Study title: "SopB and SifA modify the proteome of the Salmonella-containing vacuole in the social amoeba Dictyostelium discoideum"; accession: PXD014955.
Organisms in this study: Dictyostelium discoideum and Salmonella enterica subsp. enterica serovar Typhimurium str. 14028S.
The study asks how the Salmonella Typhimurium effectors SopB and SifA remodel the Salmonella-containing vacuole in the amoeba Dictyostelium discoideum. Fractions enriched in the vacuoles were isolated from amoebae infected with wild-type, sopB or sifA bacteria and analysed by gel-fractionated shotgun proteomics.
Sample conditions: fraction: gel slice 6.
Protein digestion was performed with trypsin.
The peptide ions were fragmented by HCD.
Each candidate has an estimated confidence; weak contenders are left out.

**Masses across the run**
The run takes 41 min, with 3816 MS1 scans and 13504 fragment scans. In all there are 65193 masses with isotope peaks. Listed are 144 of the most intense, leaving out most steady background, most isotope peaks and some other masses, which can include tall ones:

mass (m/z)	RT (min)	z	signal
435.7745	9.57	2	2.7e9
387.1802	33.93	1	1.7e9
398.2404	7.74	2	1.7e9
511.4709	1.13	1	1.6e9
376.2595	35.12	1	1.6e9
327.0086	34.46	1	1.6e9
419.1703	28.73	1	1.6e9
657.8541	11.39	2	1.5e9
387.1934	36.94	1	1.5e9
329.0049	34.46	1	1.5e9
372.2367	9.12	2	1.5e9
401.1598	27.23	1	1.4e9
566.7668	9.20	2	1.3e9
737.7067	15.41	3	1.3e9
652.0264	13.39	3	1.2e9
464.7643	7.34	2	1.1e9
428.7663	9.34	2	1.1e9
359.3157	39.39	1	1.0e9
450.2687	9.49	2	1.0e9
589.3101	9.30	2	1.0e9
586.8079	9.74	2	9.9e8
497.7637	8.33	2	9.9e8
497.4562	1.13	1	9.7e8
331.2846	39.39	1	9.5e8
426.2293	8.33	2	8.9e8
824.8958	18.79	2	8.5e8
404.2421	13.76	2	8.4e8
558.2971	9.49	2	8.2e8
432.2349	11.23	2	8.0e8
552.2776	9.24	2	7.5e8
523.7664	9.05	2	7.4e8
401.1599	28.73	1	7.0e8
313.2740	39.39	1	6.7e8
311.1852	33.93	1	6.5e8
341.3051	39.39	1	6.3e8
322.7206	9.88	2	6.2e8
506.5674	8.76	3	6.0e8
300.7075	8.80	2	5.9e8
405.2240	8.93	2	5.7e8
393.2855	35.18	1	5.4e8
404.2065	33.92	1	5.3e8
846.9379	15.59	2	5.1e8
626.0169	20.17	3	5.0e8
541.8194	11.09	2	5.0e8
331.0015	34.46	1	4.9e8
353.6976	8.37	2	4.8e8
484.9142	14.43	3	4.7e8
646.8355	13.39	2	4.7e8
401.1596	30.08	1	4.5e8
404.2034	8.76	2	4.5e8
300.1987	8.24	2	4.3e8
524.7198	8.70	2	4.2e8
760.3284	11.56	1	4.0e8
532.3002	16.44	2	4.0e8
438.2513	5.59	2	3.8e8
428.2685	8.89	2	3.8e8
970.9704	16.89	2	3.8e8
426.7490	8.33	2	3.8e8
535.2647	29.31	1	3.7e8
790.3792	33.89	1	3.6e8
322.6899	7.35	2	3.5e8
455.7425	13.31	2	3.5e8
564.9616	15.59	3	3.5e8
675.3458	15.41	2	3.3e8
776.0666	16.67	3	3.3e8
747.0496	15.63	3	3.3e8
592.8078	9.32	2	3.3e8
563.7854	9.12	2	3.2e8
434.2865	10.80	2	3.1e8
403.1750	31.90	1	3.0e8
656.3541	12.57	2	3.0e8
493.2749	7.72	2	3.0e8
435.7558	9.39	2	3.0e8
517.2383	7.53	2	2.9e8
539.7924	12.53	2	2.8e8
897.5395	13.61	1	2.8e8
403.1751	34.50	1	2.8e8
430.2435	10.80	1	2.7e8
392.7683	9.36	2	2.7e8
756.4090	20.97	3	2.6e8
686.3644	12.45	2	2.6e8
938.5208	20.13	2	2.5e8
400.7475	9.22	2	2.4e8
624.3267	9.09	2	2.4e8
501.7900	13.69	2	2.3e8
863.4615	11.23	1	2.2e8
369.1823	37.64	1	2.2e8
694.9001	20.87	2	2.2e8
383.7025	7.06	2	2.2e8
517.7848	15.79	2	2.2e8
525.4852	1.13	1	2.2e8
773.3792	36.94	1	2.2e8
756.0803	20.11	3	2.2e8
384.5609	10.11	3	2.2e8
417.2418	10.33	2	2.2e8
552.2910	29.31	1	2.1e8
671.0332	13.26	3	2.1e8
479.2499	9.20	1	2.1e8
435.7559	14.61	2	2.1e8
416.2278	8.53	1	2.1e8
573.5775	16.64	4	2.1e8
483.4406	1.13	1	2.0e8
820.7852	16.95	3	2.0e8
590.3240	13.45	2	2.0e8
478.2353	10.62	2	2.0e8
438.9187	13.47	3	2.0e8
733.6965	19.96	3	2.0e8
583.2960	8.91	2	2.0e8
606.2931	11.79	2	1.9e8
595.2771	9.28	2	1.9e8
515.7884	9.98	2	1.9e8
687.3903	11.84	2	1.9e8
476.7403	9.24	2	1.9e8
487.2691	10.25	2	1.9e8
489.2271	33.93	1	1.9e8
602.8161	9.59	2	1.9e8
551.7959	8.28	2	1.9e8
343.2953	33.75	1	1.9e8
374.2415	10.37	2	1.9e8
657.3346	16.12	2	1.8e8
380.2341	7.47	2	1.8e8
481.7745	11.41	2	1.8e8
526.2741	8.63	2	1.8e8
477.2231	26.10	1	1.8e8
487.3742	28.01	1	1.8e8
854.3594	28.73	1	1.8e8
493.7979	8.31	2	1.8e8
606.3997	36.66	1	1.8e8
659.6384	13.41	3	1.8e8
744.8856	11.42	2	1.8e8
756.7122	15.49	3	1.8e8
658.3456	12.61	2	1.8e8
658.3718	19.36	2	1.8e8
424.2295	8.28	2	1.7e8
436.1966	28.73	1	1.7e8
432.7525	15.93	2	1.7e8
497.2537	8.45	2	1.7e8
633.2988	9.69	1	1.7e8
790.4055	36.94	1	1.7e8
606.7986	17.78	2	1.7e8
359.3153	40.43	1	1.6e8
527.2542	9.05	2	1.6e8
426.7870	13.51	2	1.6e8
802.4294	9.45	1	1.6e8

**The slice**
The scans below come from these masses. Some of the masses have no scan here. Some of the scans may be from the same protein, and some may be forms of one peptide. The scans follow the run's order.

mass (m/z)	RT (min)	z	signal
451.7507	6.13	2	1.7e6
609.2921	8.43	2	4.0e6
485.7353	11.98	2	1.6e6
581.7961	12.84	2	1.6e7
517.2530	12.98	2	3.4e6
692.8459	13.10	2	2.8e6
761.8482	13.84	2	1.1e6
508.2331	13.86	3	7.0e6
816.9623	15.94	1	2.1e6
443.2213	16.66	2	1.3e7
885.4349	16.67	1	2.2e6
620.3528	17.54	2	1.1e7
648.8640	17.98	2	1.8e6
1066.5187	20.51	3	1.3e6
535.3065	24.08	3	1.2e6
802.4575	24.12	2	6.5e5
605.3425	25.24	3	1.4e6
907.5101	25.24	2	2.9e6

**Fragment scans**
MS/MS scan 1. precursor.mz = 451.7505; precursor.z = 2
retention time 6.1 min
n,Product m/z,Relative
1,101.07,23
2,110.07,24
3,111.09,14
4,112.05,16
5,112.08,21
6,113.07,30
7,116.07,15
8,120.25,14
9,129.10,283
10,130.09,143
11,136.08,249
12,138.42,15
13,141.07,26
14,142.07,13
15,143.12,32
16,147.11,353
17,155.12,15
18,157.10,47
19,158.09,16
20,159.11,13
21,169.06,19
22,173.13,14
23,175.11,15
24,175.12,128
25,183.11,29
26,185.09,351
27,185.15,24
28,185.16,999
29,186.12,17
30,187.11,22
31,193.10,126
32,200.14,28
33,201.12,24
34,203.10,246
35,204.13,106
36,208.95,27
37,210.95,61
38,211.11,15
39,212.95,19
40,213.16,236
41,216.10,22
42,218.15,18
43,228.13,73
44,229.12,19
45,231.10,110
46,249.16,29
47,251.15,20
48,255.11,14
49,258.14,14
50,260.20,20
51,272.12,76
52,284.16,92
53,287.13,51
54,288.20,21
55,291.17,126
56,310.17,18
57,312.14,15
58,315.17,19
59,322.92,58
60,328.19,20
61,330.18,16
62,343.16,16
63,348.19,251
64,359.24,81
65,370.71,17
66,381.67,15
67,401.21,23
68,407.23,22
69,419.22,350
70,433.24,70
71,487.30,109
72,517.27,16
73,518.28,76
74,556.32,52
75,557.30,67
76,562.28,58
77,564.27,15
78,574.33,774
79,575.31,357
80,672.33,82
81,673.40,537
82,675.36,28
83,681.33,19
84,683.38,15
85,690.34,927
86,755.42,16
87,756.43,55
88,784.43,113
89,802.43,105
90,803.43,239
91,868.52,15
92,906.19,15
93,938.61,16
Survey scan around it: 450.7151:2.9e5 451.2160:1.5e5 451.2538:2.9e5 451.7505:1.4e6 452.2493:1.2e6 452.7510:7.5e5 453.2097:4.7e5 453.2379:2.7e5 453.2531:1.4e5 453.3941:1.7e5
Match: VLDGVAGSGK
Chance of being right: 0.99
From: Small ribosomal subunit protein mS29 (DDB_G0281699, Q54TK2)
Interpreted peaks:
185.16	a2
690.34	y8
575.31	y7
147.11	y1
419.22	y5
129.10	y1-H2O
348.19	y4
803.43	y9
213.16	b2
130.09	y1-NH3
291.17	y3
204.13	y2
672.33	y8-H2O
272.12	internal DGV
228.13	internal GVA
557.30	y7-H2O
157.10	internal GV
201.12	internal LD-CO
401.21	y5-H2O
216.10	internal AGS
187.11	y2-NH3
328.19	b3
229.12	internal LD
315.17	internal VAGS
310.17	b3-H2O
186.12	y2-H2O
343.16	internal DGVA
330.18	y4-H2O

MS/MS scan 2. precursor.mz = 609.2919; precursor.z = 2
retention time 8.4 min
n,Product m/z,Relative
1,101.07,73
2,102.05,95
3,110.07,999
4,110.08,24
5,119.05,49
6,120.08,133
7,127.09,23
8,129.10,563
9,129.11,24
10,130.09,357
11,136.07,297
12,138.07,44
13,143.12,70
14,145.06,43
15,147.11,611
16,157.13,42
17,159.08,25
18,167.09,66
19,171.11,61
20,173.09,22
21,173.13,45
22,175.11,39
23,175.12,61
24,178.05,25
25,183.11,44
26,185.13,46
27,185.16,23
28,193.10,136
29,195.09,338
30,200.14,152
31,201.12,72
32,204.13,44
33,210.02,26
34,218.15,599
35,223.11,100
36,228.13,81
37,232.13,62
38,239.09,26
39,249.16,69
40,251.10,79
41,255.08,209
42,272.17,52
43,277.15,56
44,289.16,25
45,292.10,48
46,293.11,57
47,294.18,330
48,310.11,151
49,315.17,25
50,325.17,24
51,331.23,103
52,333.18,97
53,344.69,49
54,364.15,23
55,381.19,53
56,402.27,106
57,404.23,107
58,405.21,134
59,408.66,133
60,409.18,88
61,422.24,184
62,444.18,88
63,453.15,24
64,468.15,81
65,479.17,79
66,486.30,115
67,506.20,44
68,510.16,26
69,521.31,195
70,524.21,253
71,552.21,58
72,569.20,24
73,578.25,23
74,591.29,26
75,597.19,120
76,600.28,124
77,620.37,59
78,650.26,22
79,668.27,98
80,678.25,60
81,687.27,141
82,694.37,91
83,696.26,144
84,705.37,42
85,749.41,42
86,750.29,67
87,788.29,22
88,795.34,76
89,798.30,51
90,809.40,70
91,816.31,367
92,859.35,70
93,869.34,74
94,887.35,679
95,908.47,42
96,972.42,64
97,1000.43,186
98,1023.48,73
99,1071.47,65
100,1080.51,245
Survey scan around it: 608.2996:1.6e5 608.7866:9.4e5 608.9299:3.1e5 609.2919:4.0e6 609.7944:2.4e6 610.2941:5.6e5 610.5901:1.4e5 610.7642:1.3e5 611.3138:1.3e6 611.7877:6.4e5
Match: HGDVDYEAIAK
Chance of being right: 0.99
From: 26S proteasome regulatory subunit 10B (psmC6, Q54PJ1)
Interpreted peaks:
110.07	imm(H)
887.35	b8
147.11	y1
218.15	y2
129.10	y1-H2O
816.31	b7
130.09	y1-NH3
195.09	b2
136.07	imm(Y)
524.21	b5
1080.51	y10
1000.43	b9
200.14	y2-H2O
310.11	b3
687.27	b6
408.66	b7 2+
600.28	p-H2O 2+
402.27	y4
331.23	y3
102.05	imm(E)
694.37	y6
444.18	b8 2+
409.18	b4
479.17	internal DYEA
869.34	b8-H2O
201.12	y2-NH3
809.40	y7
859.35	a8
167.09	a2
1071.47	b10
293.11	internal YE
381.19	a4
798.30	b7-H2O
292.10	b3-H2O
185.13	internal AI
506.20	b5-H2O
908.47	y8
157.13	internal AI-CO
364.15	internal YEA

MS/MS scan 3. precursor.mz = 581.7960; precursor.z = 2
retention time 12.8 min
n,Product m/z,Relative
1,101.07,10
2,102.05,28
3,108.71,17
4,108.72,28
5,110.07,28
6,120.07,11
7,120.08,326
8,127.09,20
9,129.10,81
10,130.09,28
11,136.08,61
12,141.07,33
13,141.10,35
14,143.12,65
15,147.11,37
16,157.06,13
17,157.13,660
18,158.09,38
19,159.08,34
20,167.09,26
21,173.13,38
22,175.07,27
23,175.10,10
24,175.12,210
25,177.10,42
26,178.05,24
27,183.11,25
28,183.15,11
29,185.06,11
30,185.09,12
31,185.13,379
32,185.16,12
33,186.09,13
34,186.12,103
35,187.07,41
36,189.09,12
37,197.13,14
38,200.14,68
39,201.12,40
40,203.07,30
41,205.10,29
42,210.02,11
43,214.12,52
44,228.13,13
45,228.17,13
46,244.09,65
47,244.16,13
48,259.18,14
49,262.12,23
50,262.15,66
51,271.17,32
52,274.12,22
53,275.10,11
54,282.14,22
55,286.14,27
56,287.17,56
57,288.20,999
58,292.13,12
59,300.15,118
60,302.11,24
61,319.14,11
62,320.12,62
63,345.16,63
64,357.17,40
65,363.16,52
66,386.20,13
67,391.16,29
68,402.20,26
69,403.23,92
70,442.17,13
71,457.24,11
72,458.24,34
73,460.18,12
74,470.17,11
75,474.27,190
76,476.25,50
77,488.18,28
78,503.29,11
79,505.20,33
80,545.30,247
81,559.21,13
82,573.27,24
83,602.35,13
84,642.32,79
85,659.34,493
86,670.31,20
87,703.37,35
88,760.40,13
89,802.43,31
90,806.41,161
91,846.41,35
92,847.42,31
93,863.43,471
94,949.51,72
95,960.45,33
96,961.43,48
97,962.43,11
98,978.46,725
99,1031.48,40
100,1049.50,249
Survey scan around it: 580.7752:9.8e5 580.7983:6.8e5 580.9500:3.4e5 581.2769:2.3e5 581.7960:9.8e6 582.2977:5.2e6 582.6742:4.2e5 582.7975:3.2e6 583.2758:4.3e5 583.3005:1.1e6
Match: LADGFNAADLR
Chance of being right: 0.99
From: 26S proteasome regulatory subunit 10B (psmC6, Q54PJ1)
Interpreted peaks:
288.20	y2
978.46	y9
157.13	a2
659.34	y6
863.43	y8
185.13	b2
120.08	imm(F)
1049.50	y10
545.30	y5
175.12	y1
474.27	y4
806.41	y7
300.15	b3
403.23	y3
642.32	y6-NH3
244.09	internal ADG
320.12	internal DGF
961.43	y9-NH3
177.10	internal GF-CO
187.07	internal AD
1031.48	y10-H2O
357.17	b4
158.09	y1-NH3
846.41	y8-NH3
159.08	internal AD-CO
960.45	y9-H2O
271.17	y2-NH3
391.16	internal ADGF
205.10	internal GF
262.12	internal FN
282.14	b3-H2O
186.09	internal NA
386.20	y3-NH3
457.24	y4-NH3
319.14	internal GFN

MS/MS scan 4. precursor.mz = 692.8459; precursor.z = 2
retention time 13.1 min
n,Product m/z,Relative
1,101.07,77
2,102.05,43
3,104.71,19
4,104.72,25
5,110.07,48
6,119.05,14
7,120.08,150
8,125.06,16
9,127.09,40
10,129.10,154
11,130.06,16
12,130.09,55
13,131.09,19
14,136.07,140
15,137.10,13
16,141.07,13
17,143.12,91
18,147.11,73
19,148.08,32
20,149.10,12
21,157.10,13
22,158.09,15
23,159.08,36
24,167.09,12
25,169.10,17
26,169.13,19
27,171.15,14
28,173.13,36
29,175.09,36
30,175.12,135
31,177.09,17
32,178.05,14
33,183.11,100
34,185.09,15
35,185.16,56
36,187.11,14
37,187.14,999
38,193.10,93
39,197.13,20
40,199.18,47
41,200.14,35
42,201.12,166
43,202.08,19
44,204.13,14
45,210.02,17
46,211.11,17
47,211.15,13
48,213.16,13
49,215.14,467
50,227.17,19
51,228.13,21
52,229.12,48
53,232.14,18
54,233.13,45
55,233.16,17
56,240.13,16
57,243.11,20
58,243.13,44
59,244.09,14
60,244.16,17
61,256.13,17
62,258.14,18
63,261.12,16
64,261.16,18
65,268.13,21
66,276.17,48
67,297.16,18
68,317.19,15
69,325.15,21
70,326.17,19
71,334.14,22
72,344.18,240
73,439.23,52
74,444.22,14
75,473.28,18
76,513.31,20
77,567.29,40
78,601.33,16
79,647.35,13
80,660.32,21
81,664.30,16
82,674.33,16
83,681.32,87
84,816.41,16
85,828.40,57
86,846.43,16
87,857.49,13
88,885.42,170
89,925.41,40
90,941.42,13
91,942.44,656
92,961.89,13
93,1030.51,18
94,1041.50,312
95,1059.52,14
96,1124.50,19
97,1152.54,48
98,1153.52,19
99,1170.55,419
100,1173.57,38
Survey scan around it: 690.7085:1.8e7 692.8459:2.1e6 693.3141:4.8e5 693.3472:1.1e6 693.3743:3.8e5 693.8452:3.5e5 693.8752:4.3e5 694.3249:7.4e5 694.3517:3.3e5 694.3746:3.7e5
Match: TIEVGGFNQYTR
Chance of being right: 0.99
From: Kynurenine--oxoglutarate transaminase (ccbl, Q54KM6)
Interpreted peaks:
187.14	a2
942.44	y8
215.14	b2
1170.55	y10
1041.50	y9
344.18	b3
885.42	y7
201.12	internal EV-CO
129.10	internal VG-CO
120.08	imm(F)
136.07	imm(Y)
175.12	y1
681.32	y5
101.07	imm(Q)
828.40	y6
439.23	y3
1152.54	y10-H2O
229.12	internal EV
276.17	y2
243.13	internal IE
102.05	imm(E)
567.29	y4
925.41	y8-NH3
243.11	internal NQ
197.13	b2-H2O
1153.52	y10-NH3
326.17	b3-H2O
211.11	internal EV-H2O
664.30	y5-NH3
158.09	y1-NH3
157.10	internal VG

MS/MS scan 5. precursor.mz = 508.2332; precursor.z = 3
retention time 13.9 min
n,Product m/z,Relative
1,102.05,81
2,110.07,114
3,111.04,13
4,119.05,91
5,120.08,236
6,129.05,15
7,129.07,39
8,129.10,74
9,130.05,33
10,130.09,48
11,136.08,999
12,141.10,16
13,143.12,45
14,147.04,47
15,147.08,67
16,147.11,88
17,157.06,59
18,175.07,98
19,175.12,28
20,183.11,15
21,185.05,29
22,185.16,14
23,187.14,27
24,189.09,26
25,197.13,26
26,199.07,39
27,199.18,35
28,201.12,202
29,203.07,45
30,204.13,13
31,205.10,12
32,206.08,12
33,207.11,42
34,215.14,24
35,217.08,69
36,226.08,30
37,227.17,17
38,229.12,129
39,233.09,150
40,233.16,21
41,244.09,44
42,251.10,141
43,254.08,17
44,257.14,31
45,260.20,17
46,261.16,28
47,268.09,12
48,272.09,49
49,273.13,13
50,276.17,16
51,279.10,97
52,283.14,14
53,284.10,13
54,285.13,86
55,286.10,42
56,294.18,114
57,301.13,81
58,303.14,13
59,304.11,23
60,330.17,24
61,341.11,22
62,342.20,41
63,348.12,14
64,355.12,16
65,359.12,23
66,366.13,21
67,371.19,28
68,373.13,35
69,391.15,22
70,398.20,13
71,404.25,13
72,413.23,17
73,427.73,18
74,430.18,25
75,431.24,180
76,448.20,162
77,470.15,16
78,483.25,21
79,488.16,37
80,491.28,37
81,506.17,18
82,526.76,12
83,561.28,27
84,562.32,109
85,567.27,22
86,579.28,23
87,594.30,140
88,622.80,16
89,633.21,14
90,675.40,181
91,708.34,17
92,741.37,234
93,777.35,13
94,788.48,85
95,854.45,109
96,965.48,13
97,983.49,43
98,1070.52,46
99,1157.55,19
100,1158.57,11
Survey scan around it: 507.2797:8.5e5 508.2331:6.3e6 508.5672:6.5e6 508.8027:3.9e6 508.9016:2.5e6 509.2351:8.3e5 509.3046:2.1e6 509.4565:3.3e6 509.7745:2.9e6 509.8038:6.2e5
Match: YDSSSEIFYHFK
Chance of being right: 0.99
From: Small ribosomal subunit protein mS29 (DDB_G0281699, Q54TK2)
Interpreted peaks:
136.08	imm(Y)
120.08	imm(F)
741.37	y5
431.24	y3
448.20	internal FYH
251.10	a2
594.30	y4
294.18	y2
110.07	imm(H)
854.45	y6
175.07	internal SS
279.10	b2
147.11	y1
285.13	internal HF
102.05	imm(E)
301.13	internal YH
129.10	y1-H2O
217.08	internal SE
147.08	internal SS-CO
157.06	internal SS-H2O
130.09	y1-NH3
1070.52	y8
203.07	internal DS
983.49	y7
286.10	internal SSE-H2O
199.07	internal SE-H2O
257.14	internal HF-CO
185.05	internal DS-H2O
261.16	internal IF
371.19	y5 2+
561.28	internal IFYH
189.09	internal SE-CO
330.17	internal SEI
579.28	y9 2+
304.11	internal SSE
391.15	internal SSSE
233.16	internal IF-CO
366.13	b3
483.25	y7-H2O 2+
1157.55	y9
427.73	y6 2+
413.23	y3-H2O
276.17	y2-H2O
622.80	y10 2+
348.12	b3-H2O
273.13	internal YH-CO
965.48	y7-H2O
526.76	y8-H2O 2+

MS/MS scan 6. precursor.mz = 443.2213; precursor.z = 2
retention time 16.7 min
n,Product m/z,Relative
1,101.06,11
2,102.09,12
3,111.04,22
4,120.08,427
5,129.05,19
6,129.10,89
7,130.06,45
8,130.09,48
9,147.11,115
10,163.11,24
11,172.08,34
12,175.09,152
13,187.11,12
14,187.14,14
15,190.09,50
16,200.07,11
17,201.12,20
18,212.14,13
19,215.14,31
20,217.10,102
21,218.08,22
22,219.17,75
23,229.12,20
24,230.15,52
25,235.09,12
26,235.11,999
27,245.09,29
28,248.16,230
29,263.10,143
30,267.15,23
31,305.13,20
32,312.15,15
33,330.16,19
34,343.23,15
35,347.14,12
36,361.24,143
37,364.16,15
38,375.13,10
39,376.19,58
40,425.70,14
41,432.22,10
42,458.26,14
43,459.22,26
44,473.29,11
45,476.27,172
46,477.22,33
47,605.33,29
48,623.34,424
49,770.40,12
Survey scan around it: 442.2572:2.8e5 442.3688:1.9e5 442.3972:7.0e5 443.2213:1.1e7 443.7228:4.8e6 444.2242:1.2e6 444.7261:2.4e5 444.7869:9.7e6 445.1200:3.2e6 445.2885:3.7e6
Match: DFFDLTK
Chance of being right: 0.99
From: Small ribosomal subunit protein mS29 (DDB_G0281699, Q54TK2)
Interpreted peaks:
235.11	a2
120.08	imm(F)
623.34	y5
248.16	y2
476.27	y4
263.10	b2
361.24	y3
147.11	y1
129.10	y1-H2O
376.19	internal FDL
230.15	y2-H2O
130.09	y1-NH3
215.14	internal LT
605.33	y5-H2O
245.09	b2-H2O
201.12	internal DL-CO
229.12	internal DL
330.16	internal DLT
343.23	y3-H2O
187.14	internal LT-CO
458.26	y4-H2O
770.40	y6

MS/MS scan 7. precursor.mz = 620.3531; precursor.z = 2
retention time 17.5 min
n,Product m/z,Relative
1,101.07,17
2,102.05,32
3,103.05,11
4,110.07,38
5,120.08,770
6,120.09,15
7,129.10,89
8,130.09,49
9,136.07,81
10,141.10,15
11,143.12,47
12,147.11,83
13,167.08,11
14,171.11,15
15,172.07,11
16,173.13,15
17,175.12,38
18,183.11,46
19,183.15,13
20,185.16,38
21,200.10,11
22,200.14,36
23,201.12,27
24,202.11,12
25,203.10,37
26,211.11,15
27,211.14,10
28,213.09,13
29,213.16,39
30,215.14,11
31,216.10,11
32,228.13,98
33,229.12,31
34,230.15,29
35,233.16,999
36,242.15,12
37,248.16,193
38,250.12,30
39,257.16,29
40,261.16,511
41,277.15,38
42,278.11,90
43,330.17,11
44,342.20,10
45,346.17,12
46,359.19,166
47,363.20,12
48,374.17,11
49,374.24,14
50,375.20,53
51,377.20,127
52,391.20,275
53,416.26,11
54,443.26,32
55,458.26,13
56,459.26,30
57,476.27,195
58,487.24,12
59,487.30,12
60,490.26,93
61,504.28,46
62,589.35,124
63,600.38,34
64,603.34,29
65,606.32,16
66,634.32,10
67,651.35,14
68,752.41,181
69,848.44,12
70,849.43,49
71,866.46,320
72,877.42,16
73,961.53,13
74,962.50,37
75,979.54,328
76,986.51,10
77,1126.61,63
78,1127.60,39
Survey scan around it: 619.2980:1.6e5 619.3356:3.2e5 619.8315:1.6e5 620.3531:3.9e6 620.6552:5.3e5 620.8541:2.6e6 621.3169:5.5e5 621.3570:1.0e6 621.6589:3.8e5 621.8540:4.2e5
Match: LFINYLVETK
Chance of being right: 0.99
From: Small ribosomal subunit protein mS29 (DDB_G0281699, Q54TK2)
Interpreted peaks:
233.16	a2
120.08	imm(F)
261.16	b2
979.54	y8
866.46	y7
391.20	internal INY
476.27	y4
248.16	y2
752.41	y6
359.19	y3-H2O
377.20	y3
589.35	y5
228.13	internal IN
490.26	internal NYLV
278.11	internal NY
129.10	y1-H2O
147.11	y1
136.07	imm(Y)
1126.61	y9
375.20	internal FIN
849.43	y7-NH3
130.09	y1-NH3
504.28	internal INYL
213.16	internal LV
277.15	internal YL
185.16	internal LV-CO
200.14	internal IN-CO
102.05	imm(E)
229.12	internal VE
250.12	internal NY-CO
230.15	y2-H2O
201.12	internal VE-CO
211.11	internal VE-H2O
651.35	b5
374.24	b3
961.53	y8-H2O
458.26	y4-H2O
848.44	y7-H2O
330.17	internal VET
634.32	b5-NH3
342.20	internal LVE

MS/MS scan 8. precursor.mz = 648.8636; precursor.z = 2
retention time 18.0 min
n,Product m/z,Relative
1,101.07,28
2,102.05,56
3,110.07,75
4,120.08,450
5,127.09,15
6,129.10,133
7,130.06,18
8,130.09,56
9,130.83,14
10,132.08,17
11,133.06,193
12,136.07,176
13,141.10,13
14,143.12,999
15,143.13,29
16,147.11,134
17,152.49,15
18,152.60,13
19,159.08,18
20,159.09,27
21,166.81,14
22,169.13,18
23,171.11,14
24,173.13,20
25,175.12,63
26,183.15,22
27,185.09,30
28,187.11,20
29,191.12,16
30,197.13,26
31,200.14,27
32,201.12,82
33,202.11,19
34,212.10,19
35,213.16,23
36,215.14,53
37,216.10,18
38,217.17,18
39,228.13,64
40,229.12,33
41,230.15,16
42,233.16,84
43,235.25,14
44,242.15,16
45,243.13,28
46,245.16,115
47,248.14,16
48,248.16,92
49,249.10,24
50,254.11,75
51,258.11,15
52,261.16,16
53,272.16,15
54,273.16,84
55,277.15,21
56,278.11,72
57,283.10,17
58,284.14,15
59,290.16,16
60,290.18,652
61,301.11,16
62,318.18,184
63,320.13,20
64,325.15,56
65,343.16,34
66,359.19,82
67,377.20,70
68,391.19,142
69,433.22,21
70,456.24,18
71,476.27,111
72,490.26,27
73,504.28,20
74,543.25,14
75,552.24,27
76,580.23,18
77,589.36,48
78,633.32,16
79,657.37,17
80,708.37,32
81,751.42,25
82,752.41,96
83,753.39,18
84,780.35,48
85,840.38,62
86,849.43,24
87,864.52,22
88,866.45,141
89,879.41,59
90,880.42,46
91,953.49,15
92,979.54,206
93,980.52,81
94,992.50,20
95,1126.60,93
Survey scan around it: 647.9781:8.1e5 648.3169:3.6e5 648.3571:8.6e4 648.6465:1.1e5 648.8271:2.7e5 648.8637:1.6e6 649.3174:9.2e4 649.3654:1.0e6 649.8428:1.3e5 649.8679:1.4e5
Compared with scan 7, this peptide measures about 57.02 Da heavier. Recurring here: scan 7's y2, y3, y4, y5, y6, y7, y8 and y9. Shifted by that mass: that scan's b2 to 318.18, b5 to 708.37.
Match: (+57.02)-LFINYLVETK
Chance of being right: 0.90
From: Small ribosomal subunit protein mS29 (DDB_G0281699, Q54TK2)
Interpreted peaks:
143.12	a1
290.18	a2
120.08	imm(F)
979.54	y8
318.18	b2
136.07	imm(Y)
391.19	internal INY
866.45	y7
147.11	y1
129.10	y1-H2O
476.27	y4
752.41	y6
1126.60	y9
248.16	y2
233.16	internal FI-CO
201.12	internal VE-CO
359.19	y3-H2O
278.11	internal NY
377.20	y3
228.13	internal IN
102.05	imm(E)
130.09	y1-NH3
589.36	y5
229.12	internal VE
708.37	b5
200.14	internal IN-CO
490.26	internal NYLV
849.43	y7-NH3
213.16	internal LV
277.15	internal YL
504.28	internal INYL
230.15	y2-H2O
261.16	internal FI
171.11	b1

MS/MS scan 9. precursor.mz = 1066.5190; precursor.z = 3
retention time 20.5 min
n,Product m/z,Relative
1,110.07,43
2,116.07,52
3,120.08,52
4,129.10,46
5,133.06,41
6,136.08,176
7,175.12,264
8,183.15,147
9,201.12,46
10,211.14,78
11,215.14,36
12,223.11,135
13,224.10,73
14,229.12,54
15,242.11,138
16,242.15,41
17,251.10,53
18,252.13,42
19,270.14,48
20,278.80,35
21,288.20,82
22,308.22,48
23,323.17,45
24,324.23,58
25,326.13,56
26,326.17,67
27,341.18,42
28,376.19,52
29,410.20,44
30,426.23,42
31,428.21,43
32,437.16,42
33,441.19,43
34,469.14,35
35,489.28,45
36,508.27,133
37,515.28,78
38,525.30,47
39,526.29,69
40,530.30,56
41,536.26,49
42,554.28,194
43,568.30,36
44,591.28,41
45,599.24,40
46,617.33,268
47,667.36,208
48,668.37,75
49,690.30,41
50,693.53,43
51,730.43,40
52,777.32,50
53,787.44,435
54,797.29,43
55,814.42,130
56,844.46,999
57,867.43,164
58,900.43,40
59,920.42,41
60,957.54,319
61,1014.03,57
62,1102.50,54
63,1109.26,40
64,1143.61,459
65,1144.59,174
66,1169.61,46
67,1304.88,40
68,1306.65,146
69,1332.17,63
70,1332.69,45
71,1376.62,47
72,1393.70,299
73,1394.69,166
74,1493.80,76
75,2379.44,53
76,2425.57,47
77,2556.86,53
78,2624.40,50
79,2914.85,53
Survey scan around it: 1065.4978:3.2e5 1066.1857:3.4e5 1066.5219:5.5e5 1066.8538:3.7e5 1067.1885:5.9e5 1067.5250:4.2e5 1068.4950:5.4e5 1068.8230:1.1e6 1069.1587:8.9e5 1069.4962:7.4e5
Match: EVDPIIFNM(+15.99)TAESPGSVSYGEIGGLSNQIR at M+1
Chance of being right: 0.98
From: 26S proteasome regulatory subunit 10B (psmC6, Q54PJ1)
Interpreted peaks:
844.46	y8
1143.61	y11
787.44	y7
957.54	y9
1393.70	y13
617.33	y5
175.12	y1
667.36	b6
554.28	b5
136.08	imm(Y)
867.43	y17 2+
183.15	internal PI-CO
1306.65	y12
242.11	internal SPG
223.11	internal SY-CO
814.42	b7
288.20	y2
211.14	internal PI
224.10	internal SPG-H2O
526.29	a5
326.17	internal DPI
324.23	internal PII
326.13	b3-H2O
530.30	y4
229.12	b2
251.10	internal SY
120.08	imm(F)
536.26	b5-H2O
1376.62	b12
201.12	a2
441.19	b4
428.21	internal PGSVS
341.18	internal PGSV
437.16	internal SYGE
242.15	internal QI
730.43	y6

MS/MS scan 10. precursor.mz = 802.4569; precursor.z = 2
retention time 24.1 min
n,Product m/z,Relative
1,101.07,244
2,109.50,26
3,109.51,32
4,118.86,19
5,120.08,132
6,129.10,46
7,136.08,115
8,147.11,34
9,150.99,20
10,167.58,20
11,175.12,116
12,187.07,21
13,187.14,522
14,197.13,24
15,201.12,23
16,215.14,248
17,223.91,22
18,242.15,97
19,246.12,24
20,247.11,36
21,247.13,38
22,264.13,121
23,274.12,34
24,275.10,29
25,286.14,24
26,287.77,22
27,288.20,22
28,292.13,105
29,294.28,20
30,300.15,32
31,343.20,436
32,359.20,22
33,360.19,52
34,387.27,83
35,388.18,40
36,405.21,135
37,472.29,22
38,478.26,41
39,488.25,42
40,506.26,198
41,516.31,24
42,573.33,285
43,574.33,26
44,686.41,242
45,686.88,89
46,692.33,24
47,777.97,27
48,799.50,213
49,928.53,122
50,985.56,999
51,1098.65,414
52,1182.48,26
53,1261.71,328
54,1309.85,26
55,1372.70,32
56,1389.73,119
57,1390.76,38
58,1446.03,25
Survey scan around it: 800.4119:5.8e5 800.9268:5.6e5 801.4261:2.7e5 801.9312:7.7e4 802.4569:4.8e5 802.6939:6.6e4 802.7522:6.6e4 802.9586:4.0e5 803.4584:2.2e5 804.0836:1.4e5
Match: TIQYIGEIIGEVLR
Chance of being right: 0.99
From: 26S proteasome regulatory subunit 10B (psmC6, Q54PJ1)
Interpreted peaks:
985.56	y9
187.14	a2
343.20	b3
1098.65	y10
1261.71	y11
573.33	y5
215.14	b2
101.07	imm(Q)
686.41	y6
799.50	y7
506.26	b4
405.21	internal IQY
928.53	y8
264.13	internal QY-CO
175.12	y1
136.08	imm(Y)
292.13	internal QY
242.15	internal IQ
686.88	y12-NH3 2+
387.27	y3
488.25	b4-H2O
478.26	a4
300.15	internal IGE
286.14	internal GEV
197.13	b2-H2O
516.31	y4
288.20	y2
187.07	internal GE

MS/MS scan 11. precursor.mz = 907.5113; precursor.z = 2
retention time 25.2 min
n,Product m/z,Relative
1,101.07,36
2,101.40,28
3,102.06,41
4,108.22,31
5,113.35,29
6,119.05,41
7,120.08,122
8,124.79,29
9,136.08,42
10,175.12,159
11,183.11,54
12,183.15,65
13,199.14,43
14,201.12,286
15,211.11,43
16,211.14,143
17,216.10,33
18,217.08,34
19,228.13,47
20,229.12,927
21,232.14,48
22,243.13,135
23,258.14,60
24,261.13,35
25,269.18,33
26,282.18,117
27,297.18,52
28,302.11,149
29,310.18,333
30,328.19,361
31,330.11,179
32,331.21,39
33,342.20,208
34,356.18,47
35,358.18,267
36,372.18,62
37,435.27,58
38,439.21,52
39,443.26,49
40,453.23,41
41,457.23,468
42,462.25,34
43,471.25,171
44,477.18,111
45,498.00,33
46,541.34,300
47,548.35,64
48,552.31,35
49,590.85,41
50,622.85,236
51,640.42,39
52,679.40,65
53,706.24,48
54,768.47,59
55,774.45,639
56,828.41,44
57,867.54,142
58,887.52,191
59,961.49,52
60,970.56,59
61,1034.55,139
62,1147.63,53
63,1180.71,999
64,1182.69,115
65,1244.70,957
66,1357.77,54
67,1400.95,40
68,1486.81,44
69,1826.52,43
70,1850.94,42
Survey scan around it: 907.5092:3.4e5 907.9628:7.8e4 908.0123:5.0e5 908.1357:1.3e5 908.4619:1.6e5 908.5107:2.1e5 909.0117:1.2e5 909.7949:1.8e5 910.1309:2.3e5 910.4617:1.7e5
Match: EVVELPLM(+15.99)IPELFIR
Chance of being right: 0.99
From: 26S proteasome regulatory subunit 10B (psmC6, Q54PJ1)
Interpreted peaks:
1180.71	y10-CH4SO
1244.70	y10
229.12	b2
774.45	y6
457.23	b4
328.19	b3
310.18	b3-H2O
201.12	a2
358.18	internal PLM(+15.99)
622.85	y10 2+
342.20	internal VEL
887.52	y7
175.12	y1
211.14	internal LP
243.13	internal EL
120.08	imm(F)
183.15	internal LP-CO
679.40	y11 2+
548.35	y4
970.56	y8-CH4SO
435.27	y3
1147.63	y9
439.21	b4-H2O
1486.81	y12
211.11	b2-H2O
199.14	internal VV
590.85	y10-CH4SO 2+
102.06	a1
261.13	internal LM(+15.99)

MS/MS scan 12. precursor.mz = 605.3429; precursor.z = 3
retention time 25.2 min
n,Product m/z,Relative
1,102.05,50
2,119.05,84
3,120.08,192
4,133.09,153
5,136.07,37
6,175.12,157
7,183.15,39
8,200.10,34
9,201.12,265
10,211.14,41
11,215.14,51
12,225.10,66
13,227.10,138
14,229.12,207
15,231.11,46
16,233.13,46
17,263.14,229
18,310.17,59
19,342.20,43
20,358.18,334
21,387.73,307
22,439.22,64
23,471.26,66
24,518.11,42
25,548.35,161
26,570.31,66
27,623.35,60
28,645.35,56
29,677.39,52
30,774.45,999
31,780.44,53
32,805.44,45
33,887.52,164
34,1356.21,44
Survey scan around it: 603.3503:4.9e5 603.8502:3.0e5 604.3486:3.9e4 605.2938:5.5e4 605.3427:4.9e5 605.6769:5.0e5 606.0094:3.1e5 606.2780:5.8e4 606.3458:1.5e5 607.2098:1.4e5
The same neutral mass as scan 11, in a different charge state and at about the same time. Shared peaks include scan 11's b2, y1, y4, y6 and y7.
Match: EVVELPLM(+15.99)IPELFIR
Chance of being right: 0.99
From: 26S proteasome regulatory subunit 10B (psmC6, Q54PJ1)
Interpreted peaks:
774.45	y6
358.18	internal PLM(+15.99)
387.73	y6 2+
201.12	a2
229.12	b2
120.08	imm(F)
887.52	y7
548.35	y4
175.12	y1
227.10	internal PE
570.31	b5
471.26	internal LPLM(+15.99)
439.22	b4-H2O
310.17	b3-H2O
780.44	b7
677.39	y5
102.05	a1
342.20	internal VEL
211.14	internal LP
183.15	internal LP-CO

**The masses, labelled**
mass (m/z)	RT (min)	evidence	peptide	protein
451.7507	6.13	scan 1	VLDGVAGSGK	Small ribosomal subunit protein mS29 (Q54TK2)
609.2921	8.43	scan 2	HGDVDYEAIAK	psmC6
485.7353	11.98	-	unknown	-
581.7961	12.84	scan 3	LADGFNAADLR	psmC6
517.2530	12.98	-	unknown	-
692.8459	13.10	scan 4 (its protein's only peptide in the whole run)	TIEVGGFNQYTR	ccbl (rests on one peptide)
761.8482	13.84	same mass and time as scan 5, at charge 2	YDSSSEIFYHFK	Small ribosomal subunit protein mS29 (Q54TK2)
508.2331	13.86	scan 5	YDSSSEIFYHFK	Small ribosomal subunit protein mS29 (Q54TK2)
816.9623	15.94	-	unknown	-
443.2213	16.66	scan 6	DFFDLTK	Small ribosomal subunit protein mS29 (Q54TK2)
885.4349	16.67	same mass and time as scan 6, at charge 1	DFFDLTK	Small ribosomal subunit protein mS29 (Q54TK2)
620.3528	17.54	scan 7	LFINYLVETK	Small ribosomal subunit protein mS29 (Q54TK2)
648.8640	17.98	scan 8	(+57.02)-LFINYLVETK	Small ribosomal subunit protein mS29 (Q54TK2)
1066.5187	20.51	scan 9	EVDPIIFNM(+15.99)TAESPGSVSYGEIGGLSNQIR at M+1	psmC6
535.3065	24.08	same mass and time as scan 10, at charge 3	TIQYIGEIIGEVLR	psmC6
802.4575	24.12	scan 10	TIQYIGEIIGEVLR	psmC6
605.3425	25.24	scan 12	EVVELPLM(+15.99)IPELFIR	psmC6
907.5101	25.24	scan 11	EVVELPLM(+15.99)IPELFIR	psmC6

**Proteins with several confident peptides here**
- Scans 1, 5, 6, 7 and 8: 4 peptides of Small ribosomal subunit protein mS29 (DDB_G0281699, Q54TK2). These scans cover residues 103-109, 145-154, 251-262 and 361-370 of its 403 residues.
- Scans 2, 3, 9, 10, 11 and 12: 5 peptides of 26S proteasome regulatory subunit 10B (psmC6, Q54PJ1). These scans cover residues 52-65, 118-147, 151-165 and 327-348 of its 393 residues.